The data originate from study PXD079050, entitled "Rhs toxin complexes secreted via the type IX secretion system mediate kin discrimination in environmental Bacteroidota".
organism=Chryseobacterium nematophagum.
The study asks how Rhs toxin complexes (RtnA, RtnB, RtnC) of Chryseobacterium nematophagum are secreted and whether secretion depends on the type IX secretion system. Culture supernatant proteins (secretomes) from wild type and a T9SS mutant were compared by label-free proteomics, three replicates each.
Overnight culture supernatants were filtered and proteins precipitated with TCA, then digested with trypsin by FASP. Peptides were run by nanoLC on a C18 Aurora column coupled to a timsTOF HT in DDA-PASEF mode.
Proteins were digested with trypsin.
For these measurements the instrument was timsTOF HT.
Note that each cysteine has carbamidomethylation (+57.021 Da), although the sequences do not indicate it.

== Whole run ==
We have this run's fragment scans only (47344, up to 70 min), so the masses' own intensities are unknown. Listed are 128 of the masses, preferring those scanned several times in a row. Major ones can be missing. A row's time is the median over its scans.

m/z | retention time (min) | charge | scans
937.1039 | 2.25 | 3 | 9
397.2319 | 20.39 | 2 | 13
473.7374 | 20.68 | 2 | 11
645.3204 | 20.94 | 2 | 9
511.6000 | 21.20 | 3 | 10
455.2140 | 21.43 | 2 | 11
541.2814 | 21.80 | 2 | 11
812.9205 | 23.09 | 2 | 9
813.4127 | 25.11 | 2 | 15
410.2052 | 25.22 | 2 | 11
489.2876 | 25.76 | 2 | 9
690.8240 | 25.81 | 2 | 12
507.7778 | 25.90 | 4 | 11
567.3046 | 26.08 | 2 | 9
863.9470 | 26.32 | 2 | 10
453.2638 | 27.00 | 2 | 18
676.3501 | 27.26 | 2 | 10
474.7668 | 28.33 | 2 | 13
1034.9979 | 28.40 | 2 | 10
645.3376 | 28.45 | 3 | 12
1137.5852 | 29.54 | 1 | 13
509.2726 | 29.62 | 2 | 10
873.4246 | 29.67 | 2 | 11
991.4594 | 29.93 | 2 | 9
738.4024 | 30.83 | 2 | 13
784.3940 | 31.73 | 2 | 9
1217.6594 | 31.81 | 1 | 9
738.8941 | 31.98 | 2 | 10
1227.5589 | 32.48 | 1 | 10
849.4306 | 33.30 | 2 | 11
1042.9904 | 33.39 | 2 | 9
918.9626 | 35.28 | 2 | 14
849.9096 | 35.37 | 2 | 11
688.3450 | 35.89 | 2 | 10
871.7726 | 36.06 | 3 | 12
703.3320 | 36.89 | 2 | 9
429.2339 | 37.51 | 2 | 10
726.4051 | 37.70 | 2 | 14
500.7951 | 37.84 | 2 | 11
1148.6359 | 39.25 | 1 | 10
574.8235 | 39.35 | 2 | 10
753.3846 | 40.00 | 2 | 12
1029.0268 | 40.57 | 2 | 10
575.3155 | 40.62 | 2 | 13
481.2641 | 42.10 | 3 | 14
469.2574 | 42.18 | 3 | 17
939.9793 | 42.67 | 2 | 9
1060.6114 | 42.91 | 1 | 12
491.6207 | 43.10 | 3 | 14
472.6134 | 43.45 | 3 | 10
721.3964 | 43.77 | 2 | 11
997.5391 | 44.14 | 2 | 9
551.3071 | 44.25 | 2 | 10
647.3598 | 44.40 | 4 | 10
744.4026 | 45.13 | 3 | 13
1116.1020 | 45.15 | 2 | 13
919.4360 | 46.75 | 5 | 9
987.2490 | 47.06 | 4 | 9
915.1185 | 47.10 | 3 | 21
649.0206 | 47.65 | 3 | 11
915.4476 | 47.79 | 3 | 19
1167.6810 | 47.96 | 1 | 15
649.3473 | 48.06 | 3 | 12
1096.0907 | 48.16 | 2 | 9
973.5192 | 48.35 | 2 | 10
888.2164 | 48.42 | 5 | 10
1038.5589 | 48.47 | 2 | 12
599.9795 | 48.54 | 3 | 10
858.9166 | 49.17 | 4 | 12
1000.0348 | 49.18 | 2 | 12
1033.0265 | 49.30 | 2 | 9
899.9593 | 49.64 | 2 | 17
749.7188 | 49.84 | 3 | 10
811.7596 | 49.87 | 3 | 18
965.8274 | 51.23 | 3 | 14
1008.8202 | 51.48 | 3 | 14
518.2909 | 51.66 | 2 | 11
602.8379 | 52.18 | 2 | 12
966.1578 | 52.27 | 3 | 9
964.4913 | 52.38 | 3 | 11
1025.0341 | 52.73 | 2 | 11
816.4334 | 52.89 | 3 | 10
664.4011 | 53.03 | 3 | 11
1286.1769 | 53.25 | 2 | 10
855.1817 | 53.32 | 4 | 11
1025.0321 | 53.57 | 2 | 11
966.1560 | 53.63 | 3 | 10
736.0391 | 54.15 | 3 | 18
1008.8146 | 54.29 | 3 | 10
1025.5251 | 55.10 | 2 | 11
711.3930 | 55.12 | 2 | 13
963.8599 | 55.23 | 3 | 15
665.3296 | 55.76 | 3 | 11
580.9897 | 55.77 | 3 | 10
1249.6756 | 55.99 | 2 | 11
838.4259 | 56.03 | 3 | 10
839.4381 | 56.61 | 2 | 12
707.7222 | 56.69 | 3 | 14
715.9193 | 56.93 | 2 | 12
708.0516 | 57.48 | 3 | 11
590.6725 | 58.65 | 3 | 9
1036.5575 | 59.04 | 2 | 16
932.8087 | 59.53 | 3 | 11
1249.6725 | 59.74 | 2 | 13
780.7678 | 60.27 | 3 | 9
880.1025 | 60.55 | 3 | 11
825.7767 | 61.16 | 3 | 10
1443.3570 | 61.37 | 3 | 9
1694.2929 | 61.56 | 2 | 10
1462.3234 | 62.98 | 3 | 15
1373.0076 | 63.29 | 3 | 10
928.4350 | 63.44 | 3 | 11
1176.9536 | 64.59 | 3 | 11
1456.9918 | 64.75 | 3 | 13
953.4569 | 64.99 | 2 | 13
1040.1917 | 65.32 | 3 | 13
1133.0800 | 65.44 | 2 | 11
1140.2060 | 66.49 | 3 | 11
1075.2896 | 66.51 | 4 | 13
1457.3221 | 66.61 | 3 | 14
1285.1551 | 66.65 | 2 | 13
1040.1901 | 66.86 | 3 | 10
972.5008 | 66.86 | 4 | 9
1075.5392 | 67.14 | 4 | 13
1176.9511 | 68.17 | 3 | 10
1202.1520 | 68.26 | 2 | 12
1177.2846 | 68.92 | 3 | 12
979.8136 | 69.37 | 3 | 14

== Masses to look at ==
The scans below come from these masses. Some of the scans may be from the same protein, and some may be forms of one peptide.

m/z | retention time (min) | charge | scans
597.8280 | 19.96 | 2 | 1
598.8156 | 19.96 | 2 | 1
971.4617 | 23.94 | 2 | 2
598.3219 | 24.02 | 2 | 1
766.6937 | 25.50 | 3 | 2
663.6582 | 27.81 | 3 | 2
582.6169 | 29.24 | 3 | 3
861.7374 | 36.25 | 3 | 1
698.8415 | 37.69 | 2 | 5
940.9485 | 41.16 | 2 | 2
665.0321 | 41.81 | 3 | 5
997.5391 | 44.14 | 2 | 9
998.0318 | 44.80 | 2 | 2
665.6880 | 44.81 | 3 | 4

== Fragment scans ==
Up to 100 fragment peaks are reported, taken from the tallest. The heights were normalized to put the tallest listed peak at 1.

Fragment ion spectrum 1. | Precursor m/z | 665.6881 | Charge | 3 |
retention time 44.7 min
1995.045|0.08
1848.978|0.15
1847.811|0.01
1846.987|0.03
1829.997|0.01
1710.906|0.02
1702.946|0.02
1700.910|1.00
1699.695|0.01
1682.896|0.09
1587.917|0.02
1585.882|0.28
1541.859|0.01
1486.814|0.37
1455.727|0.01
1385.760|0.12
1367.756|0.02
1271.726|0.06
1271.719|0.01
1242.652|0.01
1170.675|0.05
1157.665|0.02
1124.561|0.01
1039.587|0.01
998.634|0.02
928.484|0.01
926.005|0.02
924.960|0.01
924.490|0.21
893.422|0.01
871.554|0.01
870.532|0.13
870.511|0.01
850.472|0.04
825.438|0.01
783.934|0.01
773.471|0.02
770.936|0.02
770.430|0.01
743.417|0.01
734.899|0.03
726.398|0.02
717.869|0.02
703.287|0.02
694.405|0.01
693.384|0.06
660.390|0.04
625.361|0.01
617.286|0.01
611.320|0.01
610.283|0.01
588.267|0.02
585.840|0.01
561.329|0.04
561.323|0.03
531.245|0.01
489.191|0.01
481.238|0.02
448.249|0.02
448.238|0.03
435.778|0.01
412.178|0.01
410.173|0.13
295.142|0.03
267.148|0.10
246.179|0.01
Ion assignments: y2 (246.18) | a2 (267.15) | b2 (295.14) | b3 (410.17) | y4 (448.24) | y5 (561.32) | y11++ (585.84) | b5 (610.28) | y6 (660.39) | y13++ (693.38) | b13++ (717.87) | y14-H2O++ (734.90) | y7 (773.47) | y8 (870.53) | y17++ (924.49) | b17++ (924.96) | y9 (998.63) | y11 (1170.68) | y12 (1271.72) | y13-H2O (1367.76) | y13 (1385.76) | y14 (1486.81) | y15 (1585.88) | y16-H2O (1682.90) | y16 (1700.91) | y17-H2O (1830.00) | p (1995.05)
Assignment: FFN[Deamidated]VTNTGDKPLVLSN[Deamidated]VK
Certainty: 98%
Competing matches: none found
From: DUF1573 domain-containing protein (D1632_06425, A0A3M7LBB2)

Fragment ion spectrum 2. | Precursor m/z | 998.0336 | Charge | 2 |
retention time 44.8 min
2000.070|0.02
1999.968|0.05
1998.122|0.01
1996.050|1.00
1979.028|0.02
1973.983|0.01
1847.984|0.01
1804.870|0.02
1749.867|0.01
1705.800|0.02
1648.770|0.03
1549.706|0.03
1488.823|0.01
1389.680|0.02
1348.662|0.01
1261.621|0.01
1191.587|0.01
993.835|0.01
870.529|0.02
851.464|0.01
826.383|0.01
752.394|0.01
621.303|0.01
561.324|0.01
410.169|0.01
Same neutral mass as scan 1, in a different charge state and at about the same time. The peaks in common include that scan's b3, y5 and y8.
Ion assignments: b3 (410.17) | y5 (561.32) | y8 (870.53) | b16 (1749.87) | y17 (1847.98)
Assignment: FFN[Deamidated]VTNTGDKPLVLSN[Deamidated]VK
Certainty: 65%
Competing matches: anything else - 35%
From: DUF1573 domain-containing protein (D1632_06425, A0A3M7LBB2), if the peptide is right

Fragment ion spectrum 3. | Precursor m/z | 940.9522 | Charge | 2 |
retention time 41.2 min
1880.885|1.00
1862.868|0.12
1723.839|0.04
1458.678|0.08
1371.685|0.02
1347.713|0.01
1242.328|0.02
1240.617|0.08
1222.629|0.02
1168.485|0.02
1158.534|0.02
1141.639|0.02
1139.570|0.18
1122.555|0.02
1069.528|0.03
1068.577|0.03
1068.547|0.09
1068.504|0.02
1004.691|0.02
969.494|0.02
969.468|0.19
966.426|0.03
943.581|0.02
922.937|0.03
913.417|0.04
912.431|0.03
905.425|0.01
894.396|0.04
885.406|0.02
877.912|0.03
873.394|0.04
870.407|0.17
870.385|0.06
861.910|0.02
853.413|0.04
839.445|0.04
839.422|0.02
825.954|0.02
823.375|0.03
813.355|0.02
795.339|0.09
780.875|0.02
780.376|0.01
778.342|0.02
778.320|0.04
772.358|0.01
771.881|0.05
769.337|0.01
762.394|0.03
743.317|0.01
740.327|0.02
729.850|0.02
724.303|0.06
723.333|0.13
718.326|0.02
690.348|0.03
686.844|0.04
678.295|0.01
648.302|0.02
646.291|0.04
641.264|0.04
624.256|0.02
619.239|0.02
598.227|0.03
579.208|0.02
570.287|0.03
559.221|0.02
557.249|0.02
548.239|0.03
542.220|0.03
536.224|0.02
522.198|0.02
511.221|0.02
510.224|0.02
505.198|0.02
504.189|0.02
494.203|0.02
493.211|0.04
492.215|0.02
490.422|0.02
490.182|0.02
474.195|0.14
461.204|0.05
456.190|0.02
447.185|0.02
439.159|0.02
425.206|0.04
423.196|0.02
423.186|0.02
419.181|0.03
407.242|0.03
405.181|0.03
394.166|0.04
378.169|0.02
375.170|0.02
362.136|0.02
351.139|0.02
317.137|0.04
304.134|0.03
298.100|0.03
Ion assignments: b3-H2O (304.13) | int DMK (375.17) | b4-H2O (405.18) | b4 (423.19) | b5-H2O (492.22) | b5 (510.22) | y10++ (570.29) | b6 (641.26) | y6 (723.33) | b7-H2O (724.30) | y13++ (729.85) | y14++ (780.38) | y14++ iso1 (780.88) | b8-H2O (795.34) | b8 (813.36) | y15++ (861.91) | y7 (870.41) | b9-H2O (894.40) | y16++ (905.43) | b9 (912.43) | y8 (969.47) | y9 (1068.55) | y10-NH3 (1122.56) | y10 (1139.57) | b11 (1158.53) | y11-H2O (1222.63) | y11 (1240.62) | y12 (1371.69) | y13 (1458.68) | p (1880.89)
Assignment: ASYTSMTAVVFSDDMKK
Certainty: 99%
Competing matches: none found
From: Uncharacterized protein (D1632_12990, A0A3M7L968)

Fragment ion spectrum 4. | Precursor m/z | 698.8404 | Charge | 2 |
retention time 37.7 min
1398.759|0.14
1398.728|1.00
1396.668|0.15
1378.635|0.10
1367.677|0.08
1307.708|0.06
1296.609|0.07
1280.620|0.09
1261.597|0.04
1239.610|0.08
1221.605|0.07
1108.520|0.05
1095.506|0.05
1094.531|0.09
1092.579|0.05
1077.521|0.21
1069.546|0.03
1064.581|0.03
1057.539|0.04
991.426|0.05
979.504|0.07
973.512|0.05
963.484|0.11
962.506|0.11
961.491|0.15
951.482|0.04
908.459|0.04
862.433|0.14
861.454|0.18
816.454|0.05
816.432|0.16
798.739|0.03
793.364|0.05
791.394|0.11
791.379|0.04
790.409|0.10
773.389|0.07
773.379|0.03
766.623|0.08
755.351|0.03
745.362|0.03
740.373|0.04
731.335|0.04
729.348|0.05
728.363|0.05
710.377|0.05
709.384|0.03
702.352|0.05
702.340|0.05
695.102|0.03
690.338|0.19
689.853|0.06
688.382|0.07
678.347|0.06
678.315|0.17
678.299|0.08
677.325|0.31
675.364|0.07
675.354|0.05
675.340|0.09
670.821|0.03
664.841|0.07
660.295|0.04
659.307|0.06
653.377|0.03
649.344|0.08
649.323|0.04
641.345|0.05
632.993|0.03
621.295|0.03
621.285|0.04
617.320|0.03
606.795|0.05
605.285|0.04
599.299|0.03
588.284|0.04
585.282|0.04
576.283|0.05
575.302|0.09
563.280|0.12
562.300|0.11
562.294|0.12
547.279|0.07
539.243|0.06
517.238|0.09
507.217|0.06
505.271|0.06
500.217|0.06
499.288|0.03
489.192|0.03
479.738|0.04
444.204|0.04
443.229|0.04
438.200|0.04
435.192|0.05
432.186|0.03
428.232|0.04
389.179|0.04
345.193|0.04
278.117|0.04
Ion assignments: b5-H2O (517.24) | y5 (563.28) | b6-H2O (588.28) | y6 (678.32) | p-NH3++ (690.34) | b7-NH3 (702.34) | y7 (791.39) | y8 (862.43) | y9 (963.48) | y10 (1077.52) | p (1396.67)
Assignment: VGYNTAIN[Deamidated]GPFN[Deamidated]K
Certainty: 65%
Competing matches: VGYN[Deamidated]TAIN[Deamidated]GPFNK - 25%
The peaks do not settle the modification site.
From: DUF1573 domain-containing protein (D1632_06425, A0A3M7LBB2)

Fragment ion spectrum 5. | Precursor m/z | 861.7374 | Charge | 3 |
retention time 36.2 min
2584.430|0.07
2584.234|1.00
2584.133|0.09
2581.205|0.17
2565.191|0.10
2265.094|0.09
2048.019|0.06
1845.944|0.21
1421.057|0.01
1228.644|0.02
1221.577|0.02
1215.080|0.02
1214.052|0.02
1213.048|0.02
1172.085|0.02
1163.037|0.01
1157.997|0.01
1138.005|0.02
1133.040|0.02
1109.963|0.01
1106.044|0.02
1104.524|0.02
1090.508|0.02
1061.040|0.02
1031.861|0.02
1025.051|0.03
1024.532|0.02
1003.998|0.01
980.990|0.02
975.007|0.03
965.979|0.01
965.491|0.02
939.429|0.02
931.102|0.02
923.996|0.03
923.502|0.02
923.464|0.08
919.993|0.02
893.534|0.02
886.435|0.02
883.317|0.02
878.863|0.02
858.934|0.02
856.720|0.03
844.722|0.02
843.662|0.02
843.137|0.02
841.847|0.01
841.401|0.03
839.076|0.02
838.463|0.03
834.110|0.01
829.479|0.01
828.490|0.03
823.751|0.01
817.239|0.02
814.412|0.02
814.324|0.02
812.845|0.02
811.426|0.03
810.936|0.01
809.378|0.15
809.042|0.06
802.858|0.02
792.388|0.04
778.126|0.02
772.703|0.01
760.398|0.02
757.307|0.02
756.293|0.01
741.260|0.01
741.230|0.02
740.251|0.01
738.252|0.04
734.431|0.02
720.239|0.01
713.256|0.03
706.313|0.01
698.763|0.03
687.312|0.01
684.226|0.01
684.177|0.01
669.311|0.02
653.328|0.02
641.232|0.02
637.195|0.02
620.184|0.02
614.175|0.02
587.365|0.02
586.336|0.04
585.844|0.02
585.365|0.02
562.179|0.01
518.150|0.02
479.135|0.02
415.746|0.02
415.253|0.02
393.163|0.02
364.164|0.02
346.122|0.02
Ion assignments: b5-H2O (518.15) | b6 (637.20) | b7-H2O (720.24) | b7 (738.25) | y22+++ (809.04) | y22+++ iso1 (809.38) | y8 (828.49) | y17++ (923.46) | y18-NH3++ (965.49) | y19++ (1024.53) | y20++ (1104.52) | y21++ (1133.04) | y22++ (1213.05) | y17 (1845.94) | y19 (2048.02) | y21 (2265.09)
Assignment: ASCGCTTPQ[Deamidated]FSTDPIMPGKSAQIK
Certainty: 50%
Competing matches: ASCGCTTPQFSTDPIMPGKSAQ[Deamidated]IK - 15%; anything else - 35%
The peaks do not settle the modification site.
From: DUF1573 domain-containing protein (D1632_06425, A0A3M7LBB2), if the peptide is right

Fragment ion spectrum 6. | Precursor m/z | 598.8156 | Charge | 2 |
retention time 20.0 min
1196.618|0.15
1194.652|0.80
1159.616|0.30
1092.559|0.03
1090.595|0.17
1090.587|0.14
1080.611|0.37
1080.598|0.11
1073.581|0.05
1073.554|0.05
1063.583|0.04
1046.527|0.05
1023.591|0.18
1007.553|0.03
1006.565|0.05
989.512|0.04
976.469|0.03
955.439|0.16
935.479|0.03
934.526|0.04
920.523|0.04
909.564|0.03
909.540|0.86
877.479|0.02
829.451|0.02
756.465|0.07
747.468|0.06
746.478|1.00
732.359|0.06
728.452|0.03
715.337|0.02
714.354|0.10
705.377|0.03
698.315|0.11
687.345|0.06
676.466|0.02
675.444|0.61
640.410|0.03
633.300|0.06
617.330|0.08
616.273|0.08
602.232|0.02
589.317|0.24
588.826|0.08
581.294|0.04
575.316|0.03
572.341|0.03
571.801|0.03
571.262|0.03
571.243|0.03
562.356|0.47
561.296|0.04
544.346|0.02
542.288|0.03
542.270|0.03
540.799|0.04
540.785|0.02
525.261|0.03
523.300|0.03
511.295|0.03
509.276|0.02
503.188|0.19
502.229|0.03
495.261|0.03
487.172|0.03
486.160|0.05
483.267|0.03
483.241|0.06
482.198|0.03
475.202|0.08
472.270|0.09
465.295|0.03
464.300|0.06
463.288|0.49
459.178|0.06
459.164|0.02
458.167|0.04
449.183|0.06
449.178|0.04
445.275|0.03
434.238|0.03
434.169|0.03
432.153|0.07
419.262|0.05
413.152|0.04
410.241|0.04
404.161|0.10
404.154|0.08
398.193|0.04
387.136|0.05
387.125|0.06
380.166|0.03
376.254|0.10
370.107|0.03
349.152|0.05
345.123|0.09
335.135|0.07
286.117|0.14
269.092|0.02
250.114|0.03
Ion assignments: b3-H2O (269.09) | int GNY (335.14) | int NYA (349.15) | y3 (376.25) | b4-H2O (432.15) | y4-H2O (445.28) | y4 (463.29) | b5-H2O (503.19) | b10++ (525.26) | y10++ (540.80) | y5-H2O (544.35) | y5 (562.36) | p-H2O++ (589.32) | b6-H2O (616.27) | y6 (675.44) | b7-H2O (715.34) | y7 (746.48) | y8 (909.54) | y9-NH3 (1006.57) | y9 (1023.59) | y10-NH3 (1063.58) | y10 (1080.60)
Assignment: N[Deamidated]GNYALVSTKK with an M+1 precursor
Certainty: 90%
Competing matches: none found
From: Uncharacterized protein (D1632_12990, A0A3M7L968)

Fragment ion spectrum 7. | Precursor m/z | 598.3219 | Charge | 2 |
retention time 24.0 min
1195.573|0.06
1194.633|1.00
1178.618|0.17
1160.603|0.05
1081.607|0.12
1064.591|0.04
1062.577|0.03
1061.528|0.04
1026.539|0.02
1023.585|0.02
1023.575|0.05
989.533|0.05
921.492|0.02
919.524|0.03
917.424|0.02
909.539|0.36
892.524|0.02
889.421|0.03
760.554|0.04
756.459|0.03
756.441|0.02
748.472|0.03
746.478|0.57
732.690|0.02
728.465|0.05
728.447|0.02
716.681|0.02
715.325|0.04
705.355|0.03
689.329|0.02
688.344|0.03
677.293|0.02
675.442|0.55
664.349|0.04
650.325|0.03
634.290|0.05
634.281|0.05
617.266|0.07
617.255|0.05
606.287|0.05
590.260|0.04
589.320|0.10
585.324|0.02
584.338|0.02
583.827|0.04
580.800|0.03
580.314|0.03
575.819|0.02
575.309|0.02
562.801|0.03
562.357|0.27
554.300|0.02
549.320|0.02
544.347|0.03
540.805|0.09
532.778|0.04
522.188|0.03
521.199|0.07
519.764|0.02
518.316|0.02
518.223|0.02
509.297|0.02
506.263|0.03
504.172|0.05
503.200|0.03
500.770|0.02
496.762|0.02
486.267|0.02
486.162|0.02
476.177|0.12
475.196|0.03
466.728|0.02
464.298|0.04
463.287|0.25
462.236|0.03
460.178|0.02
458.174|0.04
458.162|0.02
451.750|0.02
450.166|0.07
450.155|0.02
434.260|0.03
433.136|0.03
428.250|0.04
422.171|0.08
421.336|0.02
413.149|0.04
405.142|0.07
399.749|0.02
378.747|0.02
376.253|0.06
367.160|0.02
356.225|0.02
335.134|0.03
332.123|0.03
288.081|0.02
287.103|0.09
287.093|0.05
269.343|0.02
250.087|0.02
Ion assignments: b3 (287.10) | int GNY (335.13) | y3 (376.25) | a4 (422.17) | b4-NH3 (433.14) | b4 (450.17) | int NYAL (462.24) | y4 (463.29) | b5-NH3 (504.17) | b5 (521.20) | y10++ (540.81) | y5-H2O (544.35) | y5 (562.36) | p-H2O++ (589.32) | a6 (606.29) | b6-NH3 (617.26) | b6 (634.28) | y6 (675.44) | y7-H2O (728.47) | y7 (746.48) | y8-NH3 (892.52) | y8 (909.54) | y9 (1023.59)
Assignment: N[Deamidated]GNYALVSTKK
Certainty: 98%
Competing matches: none found
From: Uncharacterized protein (D1632_12990, A0A3M7L968)

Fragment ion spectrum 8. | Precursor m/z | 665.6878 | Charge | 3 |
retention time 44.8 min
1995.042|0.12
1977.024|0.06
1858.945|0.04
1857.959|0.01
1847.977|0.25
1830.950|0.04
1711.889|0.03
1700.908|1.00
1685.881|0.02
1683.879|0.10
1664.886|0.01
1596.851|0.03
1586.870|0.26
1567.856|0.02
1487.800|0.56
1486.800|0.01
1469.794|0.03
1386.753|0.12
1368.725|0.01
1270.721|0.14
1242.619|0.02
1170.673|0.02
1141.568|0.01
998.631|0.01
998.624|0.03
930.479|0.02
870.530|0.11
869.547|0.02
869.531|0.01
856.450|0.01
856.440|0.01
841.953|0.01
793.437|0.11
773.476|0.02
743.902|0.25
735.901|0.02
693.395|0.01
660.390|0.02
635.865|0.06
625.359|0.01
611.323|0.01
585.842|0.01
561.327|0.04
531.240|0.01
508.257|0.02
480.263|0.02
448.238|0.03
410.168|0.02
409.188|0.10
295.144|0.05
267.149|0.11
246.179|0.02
Ion assignments: y2 (246.18) | a2 (267.15) | b2 (295.14) | b3 (409.19) | y4 (448.24) | a4 (480.26) | b4 (508.26) | y5 (561.33) | y11++ (585.84) | int PLVLSN[Deamidated] (625.36) | y6 (660.39) | y13++ (693.40) | y14++ (743.90) | y7 (773.48) | y15++ (793.44) | y16-NH3++ (841.95) | y8 (870.53) | y9 (998.62) | y11 (1170.67) | y13-NH3 (1368.73) | y14-NH3 (1469.79) | y14 (1486.80) | y14 iso1 (1487.80) | y15-H2O (1567.86) | b17-NH3 (1830.95) | b17 (1847.98)
Assignment: FFNVTNTGDKPLVLSN[Deamidated]VK with an M+1 precursor
Certainty: 65%
Competing matches: FFNVTN[Deamidated]TGDKPLVLSN[Deamidated]VK - 10%; FFN[Deamidated]VTNTGDKPLVLSN[Deamidated]VK - 10%
From: DUF1573 domain-containing protein (D1632_06425, A0A3M7LBB2)

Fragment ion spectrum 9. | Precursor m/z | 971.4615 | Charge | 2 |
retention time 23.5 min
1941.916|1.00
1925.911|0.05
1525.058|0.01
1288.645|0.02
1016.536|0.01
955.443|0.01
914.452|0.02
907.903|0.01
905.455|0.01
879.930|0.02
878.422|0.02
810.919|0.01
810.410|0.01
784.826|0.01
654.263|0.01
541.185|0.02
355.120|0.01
Ion assignments: b5 (541.19) | b6 (654.26) | b15++ (784.83) | y16++ (878.42) | y8 (1016.54) | y12 (1288.65)
Assignment: DAHGCIGSAGYTYSQVKK
Certainty: 90%
Competing matches: none found
From: Uncharacterized protein (D1632_12990, A0A3M7L968)

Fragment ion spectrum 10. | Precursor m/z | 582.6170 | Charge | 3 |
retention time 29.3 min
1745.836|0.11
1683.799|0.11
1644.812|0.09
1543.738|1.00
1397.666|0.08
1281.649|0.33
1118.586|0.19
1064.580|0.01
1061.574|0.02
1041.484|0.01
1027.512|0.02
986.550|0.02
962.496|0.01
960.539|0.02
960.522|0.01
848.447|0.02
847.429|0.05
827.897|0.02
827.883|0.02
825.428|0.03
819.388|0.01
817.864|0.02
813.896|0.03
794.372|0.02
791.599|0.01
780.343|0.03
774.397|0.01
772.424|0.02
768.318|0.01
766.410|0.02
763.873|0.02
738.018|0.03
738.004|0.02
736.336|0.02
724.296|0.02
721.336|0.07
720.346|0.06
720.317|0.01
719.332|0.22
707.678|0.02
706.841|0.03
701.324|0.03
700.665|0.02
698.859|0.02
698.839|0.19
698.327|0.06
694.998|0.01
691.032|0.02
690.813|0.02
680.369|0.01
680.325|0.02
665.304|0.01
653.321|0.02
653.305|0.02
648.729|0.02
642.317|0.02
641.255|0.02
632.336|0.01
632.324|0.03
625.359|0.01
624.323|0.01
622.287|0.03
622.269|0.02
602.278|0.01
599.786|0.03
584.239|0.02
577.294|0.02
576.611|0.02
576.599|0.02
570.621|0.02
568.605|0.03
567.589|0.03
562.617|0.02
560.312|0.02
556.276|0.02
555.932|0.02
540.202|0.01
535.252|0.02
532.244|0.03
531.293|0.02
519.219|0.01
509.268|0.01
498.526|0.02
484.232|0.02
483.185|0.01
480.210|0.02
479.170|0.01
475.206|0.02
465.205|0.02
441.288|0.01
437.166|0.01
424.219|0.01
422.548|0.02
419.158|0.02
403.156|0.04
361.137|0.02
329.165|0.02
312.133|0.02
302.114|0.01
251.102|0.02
Ion assignments: int SDGT (361.14) | y8++ (424.22) | int DYGT (437.17) | b4 (465.21) | y10++ (531.29) | y5 (535.25) | p-H2O+++ (576.61) | y6 (622.29) | y12-H2O++ (632.32) | b13-H2O++ (698.33) | y13++ (698.84) | y7-H2O (701.32) | y7 (719.33) | y14-NH3++ (763.87) | b7-H2O (768.32) | y15-H2O++ (813.90) | y8 (847.43) | y9 (960.52) | b9 (1027.51) | y10 (1061.57) | y11 (1118.59) | y12 (1281.65) | y14 (1543.74) | y15 (1644.81) | p (1745.84)
Assignment: TTFDYGTIKPSSDGTR
Certainty: 99%
Competing matches: none found
From: DUF1573 domain-containing protein (D1632_06425, A0A3M7LBB2)

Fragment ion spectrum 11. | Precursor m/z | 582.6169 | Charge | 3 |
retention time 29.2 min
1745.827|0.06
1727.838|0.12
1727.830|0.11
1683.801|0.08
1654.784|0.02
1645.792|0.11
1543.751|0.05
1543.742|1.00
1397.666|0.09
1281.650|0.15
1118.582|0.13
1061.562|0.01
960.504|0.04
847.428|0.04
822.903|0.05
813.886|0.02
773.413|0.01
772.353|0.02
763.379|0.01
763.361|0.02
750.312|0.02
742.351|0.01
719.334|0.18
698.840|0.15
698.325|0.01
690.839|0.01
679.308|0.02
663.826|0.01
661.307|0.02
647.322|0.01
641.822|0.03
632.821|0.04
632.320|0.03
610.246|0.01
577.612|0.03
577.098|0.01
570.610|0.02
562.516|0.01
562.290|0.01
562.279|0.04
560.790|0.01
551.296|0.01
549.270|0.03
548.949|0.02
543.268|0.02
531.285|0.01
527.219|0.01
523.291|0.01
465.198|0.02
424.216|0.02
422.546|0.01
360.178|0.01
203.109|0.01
The same precursor as scan 10 and at about the same time. The peaks in common include scan 10's y8++, y9, y10, y10++, y11, y12, y13++ and y14.
Ion assignments: y8++ (424.22) | b4 (465.20) | y10++ (531.29) | b5-H2O (610.25) | y12-H2O++ (632.32) | y12-H2O++ iso1 (632.82) | b13-H2O++ (698.33) | y13++ (698.84) | y7 (719.33) | y14-H2O++ (763.36) | y15-H2O++ (813.89) | y15++ (822.90) | y8 (847.43) | y9 (960.50) | y10 (1061.56) | y11 (1118.58) | y12 (1281.65) | y14 (1543.74) | p (1745.83)
Assignment: TTFDYGTIKPSSDGTR
Certainty: 99%
Competing matches: none found
From: DUF1573 domain-containing protein (D1632_06425, A0A3M7LBB2)

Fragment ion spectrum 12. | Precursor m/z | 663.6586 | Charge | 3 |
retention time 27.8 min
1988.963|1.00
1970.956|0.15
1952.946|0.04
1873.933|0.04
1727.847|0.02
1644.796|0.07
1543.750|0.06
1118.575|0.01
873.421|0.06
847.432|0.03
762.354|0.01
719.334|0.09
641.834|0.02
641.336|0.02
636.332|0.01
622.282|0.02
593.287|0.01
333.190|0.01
Against scan 10, the neutral mass is about 243.12 Da heavier. Recurring here: that scan's y6, y7, y8, y11, y14 and y15.
Ion assignments: y3 (333.19) | b5 (593.29) | y6 (622.28) | y12++ (641.34) | y12++ iso1 (641.83) | y7 (719.33) | y8 (847.43) | y16++ (873.42) | y11 (1118.58) | y14 (1543.75) | y15 (1644.80) | y16-H2O (1727.85) | y17 (1873.93) | p (1988.96)
Assignment: DKTTFDYGTIKPSSDGTR
Certainty: 99%
Competing matches: none found
From: DUF1573 domain-containing protein (D1632_06425, A0A3M7LBB2)

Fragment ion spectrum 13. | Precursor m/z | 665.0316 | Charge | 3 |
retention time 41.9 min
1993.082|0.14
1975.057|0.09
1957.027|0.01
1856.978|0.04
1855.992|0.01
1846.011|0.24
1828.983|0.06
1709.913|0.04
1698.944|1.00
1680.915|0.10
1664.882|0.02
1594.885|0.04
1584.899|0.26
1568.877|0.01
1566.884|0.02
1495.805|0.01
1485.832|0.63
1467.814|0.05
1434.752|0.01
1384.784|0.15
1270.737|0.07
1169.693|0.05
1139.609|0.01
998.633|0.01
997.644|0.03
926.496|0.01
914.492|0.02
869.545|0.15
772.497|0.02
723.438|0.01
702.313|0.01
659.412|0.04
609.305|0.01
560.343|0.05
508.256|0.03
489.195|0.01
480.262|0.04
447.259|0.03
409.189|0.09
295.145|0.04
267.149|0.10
Ion assignments: a2 (267.15) | b2 (295.15) | b3 (409.19) | y4 (447.26) | a4 (480.26) | b4 (508.26) | y5 (560.34) | b5 (609.31) | y6 (659.41) | y7 (772.50) | y8 (869.55) | y9 (997.64) | y11 (1169.69) | y12 (1270.74) | y13 (1384.78) | y14-H2O (1467.81) | y14 (1485.83) | y15-H2O (1566.88) | y15 (1584.90) | y16 (1698.94) | y17 (1846.01) | p (1993.08)
Assignment: FFNVTNTGDKPLVLSNVK
Certainty: 99%
Competing matches: none found
From: DUF1573 domain-containing protein (D1632_06425, A0A3M7LBB2)

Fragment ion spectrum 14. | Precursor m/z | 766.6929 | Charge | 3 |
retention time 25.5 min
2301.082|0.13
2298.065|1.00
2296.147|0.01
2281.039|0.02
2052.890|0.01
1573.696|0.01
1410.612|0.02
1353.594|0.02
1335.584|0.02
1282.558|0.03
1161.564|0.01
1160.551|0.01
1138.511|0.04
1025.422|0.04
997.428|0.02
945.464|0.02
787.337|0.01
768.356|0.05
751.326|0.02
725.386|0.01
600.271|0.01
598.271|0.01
Ion assignments: b12++ (598.27) | b6 (600.27) | y6 (725.39) | b16++ (787.34) | y8 (945.46) | a10 (997.43) | b10 (1025.42) | b11 (1138.51) | y11 (1160.55) | y11 iso1 (1161.56) | b13 (1282.56) | b14-H2O (1335.58) | b14 (1353.59) | b15 (1410.61) | b16 (1573.70) | b20 (2052.89) | p (2298.07)
Assignment: VGGDRDAHGCIGSAGYTYSQVK
Certainty: 90%
Competing matches: none found
From: Uncharacterized protein (D1632_12990, A0A3M7L968)

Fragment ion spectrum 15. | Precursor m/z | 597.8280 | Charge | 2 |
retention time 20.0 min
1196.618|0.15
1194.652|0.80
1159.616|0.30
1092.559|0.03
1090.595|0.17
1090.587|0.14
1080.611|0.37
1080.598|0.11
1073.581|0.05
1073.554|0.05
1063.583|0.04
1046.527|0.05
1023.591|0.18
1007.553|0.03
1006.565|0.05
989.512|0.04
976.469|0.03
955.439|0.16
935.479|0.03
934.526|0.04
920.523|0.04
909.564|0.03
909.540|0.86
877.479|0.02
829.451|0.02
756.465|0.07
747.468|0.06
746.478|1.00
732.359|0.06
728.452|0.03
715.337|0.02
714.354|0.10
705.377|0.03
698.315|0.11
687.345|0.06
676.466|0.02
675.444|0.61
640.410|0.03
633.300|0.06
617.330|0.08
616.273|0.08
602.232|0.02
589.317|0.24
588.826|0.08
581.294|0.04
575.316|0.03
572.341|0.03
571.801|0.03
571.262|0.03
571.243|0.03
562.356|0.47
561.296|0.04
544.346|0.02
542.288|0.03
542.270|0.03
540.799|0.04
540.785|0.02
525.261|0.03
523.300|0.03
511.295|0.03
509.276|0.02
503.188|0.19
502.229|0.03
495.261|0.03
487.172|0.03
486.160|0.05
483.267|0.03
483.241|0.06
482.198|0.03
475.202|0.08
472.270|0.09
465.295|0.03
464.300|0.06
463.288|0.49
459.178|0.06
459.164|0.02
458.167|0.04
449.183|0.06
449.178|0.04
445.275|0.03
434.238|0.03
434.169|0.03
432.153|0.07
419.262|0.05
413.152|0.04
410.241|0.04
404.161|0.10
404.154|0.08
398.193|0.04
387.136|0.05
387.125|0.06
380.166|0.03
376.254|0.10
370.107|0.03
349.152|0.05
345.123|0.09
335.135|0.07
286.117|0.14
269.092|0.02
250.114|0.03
Relative to scan 7, the neutral mass is about 0.99 Da lighter. Recurring here: that scan's y3, y4, y5, y6, y7, y8, y9 and y10++. Moved by the same mass: that scan's b3 to 286.12, b4 to 449.18, b6 to 633.30.
Ion assignments: b3-NH3 (269.09) | b3 (286.12) | int GNY (335.14) | int NYA (349.15) | y3 (376.25) | b4-NH3 (432.15) | y4-H2O (445.28) | b4 (449.18) | y4 (463.29) | b5-NH3 (503.19) | y10++ (540.80) | y5-H2O (544.35) | y5 (562.36) | p-H2O++ (588.83) | p-NH3++ (589.32) | b6-NH3 (616.27) | b6 (633.30) | y6 (675.44) | b7-H2O (714.35) | b7-NH3 (715.34) | b7 (732.36) | y7 (746.48) | y8 (909.54) | y9-NH3 (1006.57) | y9 (1023.59) | y10-NH3 (1063.58) | y10 (1080.60) | p (1194.65)
Assignment: NGNYALVSTKK
Certainty: 99%
Competing matches: none found
From: Uncharacterized protein (D1632_12990, A0A3M7L968)

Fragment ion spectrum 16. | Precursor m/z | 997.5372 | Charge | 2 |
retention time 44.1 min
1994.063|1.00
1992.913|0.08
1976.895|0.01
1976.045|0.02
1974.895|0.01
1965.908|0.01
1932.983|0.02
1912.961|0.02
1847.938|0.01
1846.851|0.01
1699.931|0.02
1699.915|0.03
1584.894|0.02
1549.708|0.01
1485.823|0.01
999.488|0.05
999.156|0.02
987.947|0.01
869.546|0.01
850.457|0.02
Against scan 1, this peptide measures about 0.98 Da lighter. Moved by the same mass: that scan's y8 to 869.55, y14 to 1485.82, y15 to 1584.89, y16 to 1699.92.
Ion assignments: y16++ (850.46) | y8 (869.55) | y14 (1485.82) | y15 (1584.89) | y16 (1699.92) | b17 (1847.94) | p (1994.06)
Assignment: FFN[Deamidated]VTNTGDKPLVLSNVK
Certainty: 90%
Competing matches: none found
From: DUF1573 domain-containing protein (D1632_06425, A0A3M7LBB2)

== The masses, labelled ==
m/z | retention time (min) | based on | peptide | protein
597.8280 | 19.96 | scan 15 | NGNYALVSTKK | Uncharacterized protein (A0A3M7L968)
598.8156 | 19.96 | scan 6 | N[Deamidated]GNYALVSTKK with an M+1 precursor | Uncharacterized protein (A0A3M7L968)
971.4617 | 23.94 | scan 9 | DAHGCIGSAGYTYSQVKK | Uncharacterized protein (A0A3M7L968)
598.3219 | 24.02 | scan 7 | N[Deamidated]GNYALVSTKK | Uncharacterized protein (A0A3M7L968)
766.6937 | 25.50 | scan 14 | VGGDRDAHGCIGSAGYTYSQVK | Uncharacterized protein (A0A3M7L968)
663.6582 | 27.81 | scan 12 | DKTTFDYGTIKPSSDGTR | DUF1573 domain-containing protein (A0A3M7LBB2)
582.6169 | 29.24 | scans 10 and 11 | TTFDYGTIKPSSDGTR | DUF1573 domain-containing protein (A0A3M7LBB2)
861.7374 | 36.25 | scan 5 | ASCGCTTPQ[Deamidated]FSTDPIMPGKSAQIK (only a guess) | DUF1573 domain-containing protein (A0A3M7LBB2), if the peptide is right
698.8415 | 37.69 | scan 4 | VGYNTAIN[Deamidated]GPFN[Deamidated]K (site uncertain) | DUF1573 domain-containing protein (A0A3M7LBB2)
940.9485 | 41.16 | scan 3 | ASYTSMTAVVFSDDMKK | Uncharacterized protein (A0A3M7L968)
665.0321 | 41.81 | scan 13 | FFNVTNTGDKPLVLSNVK | DUF1573 domain-containing protein (A0A3M7LBB2)
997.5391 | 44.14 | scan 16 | FFN[Deamidated]VTNTGDKPLVLSNVK | DUF1573 domain-containing protein (A0A3M7LBB2)
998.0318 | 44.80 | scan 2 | FFN[Deamidated]VTNTGDKPLVLSN[Deamidated]VK (uncertain) | DUF1573 domain-containing protein (A0A3M7LBB2), if the peptide is right
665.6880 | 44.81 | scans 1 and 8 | FFN[Deamidated]VTNTGDKPLVLSN[Deamidated]VK | DUF1573 domain-containing protein (A0A3M7LBB2)

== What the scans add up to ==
- Scans 1, 4, 8, 10, 11, 12, 13 and 16: 4 peptides of DUF1573 domain-containing protein (D1632_06425, A0A3M7LBB2). These scans cover residues 25-60 and 85-97 of its 149 residues. Scans 2 and 5 may belong here too.
- Scans 3, 6, 7, 9, 14 and 15: 4 peptides of Uncharacterized protein (D1632_12990, A0A3M7L968). These scans cover residues 21-43, 62-78 and 104-114 of its 128 residues.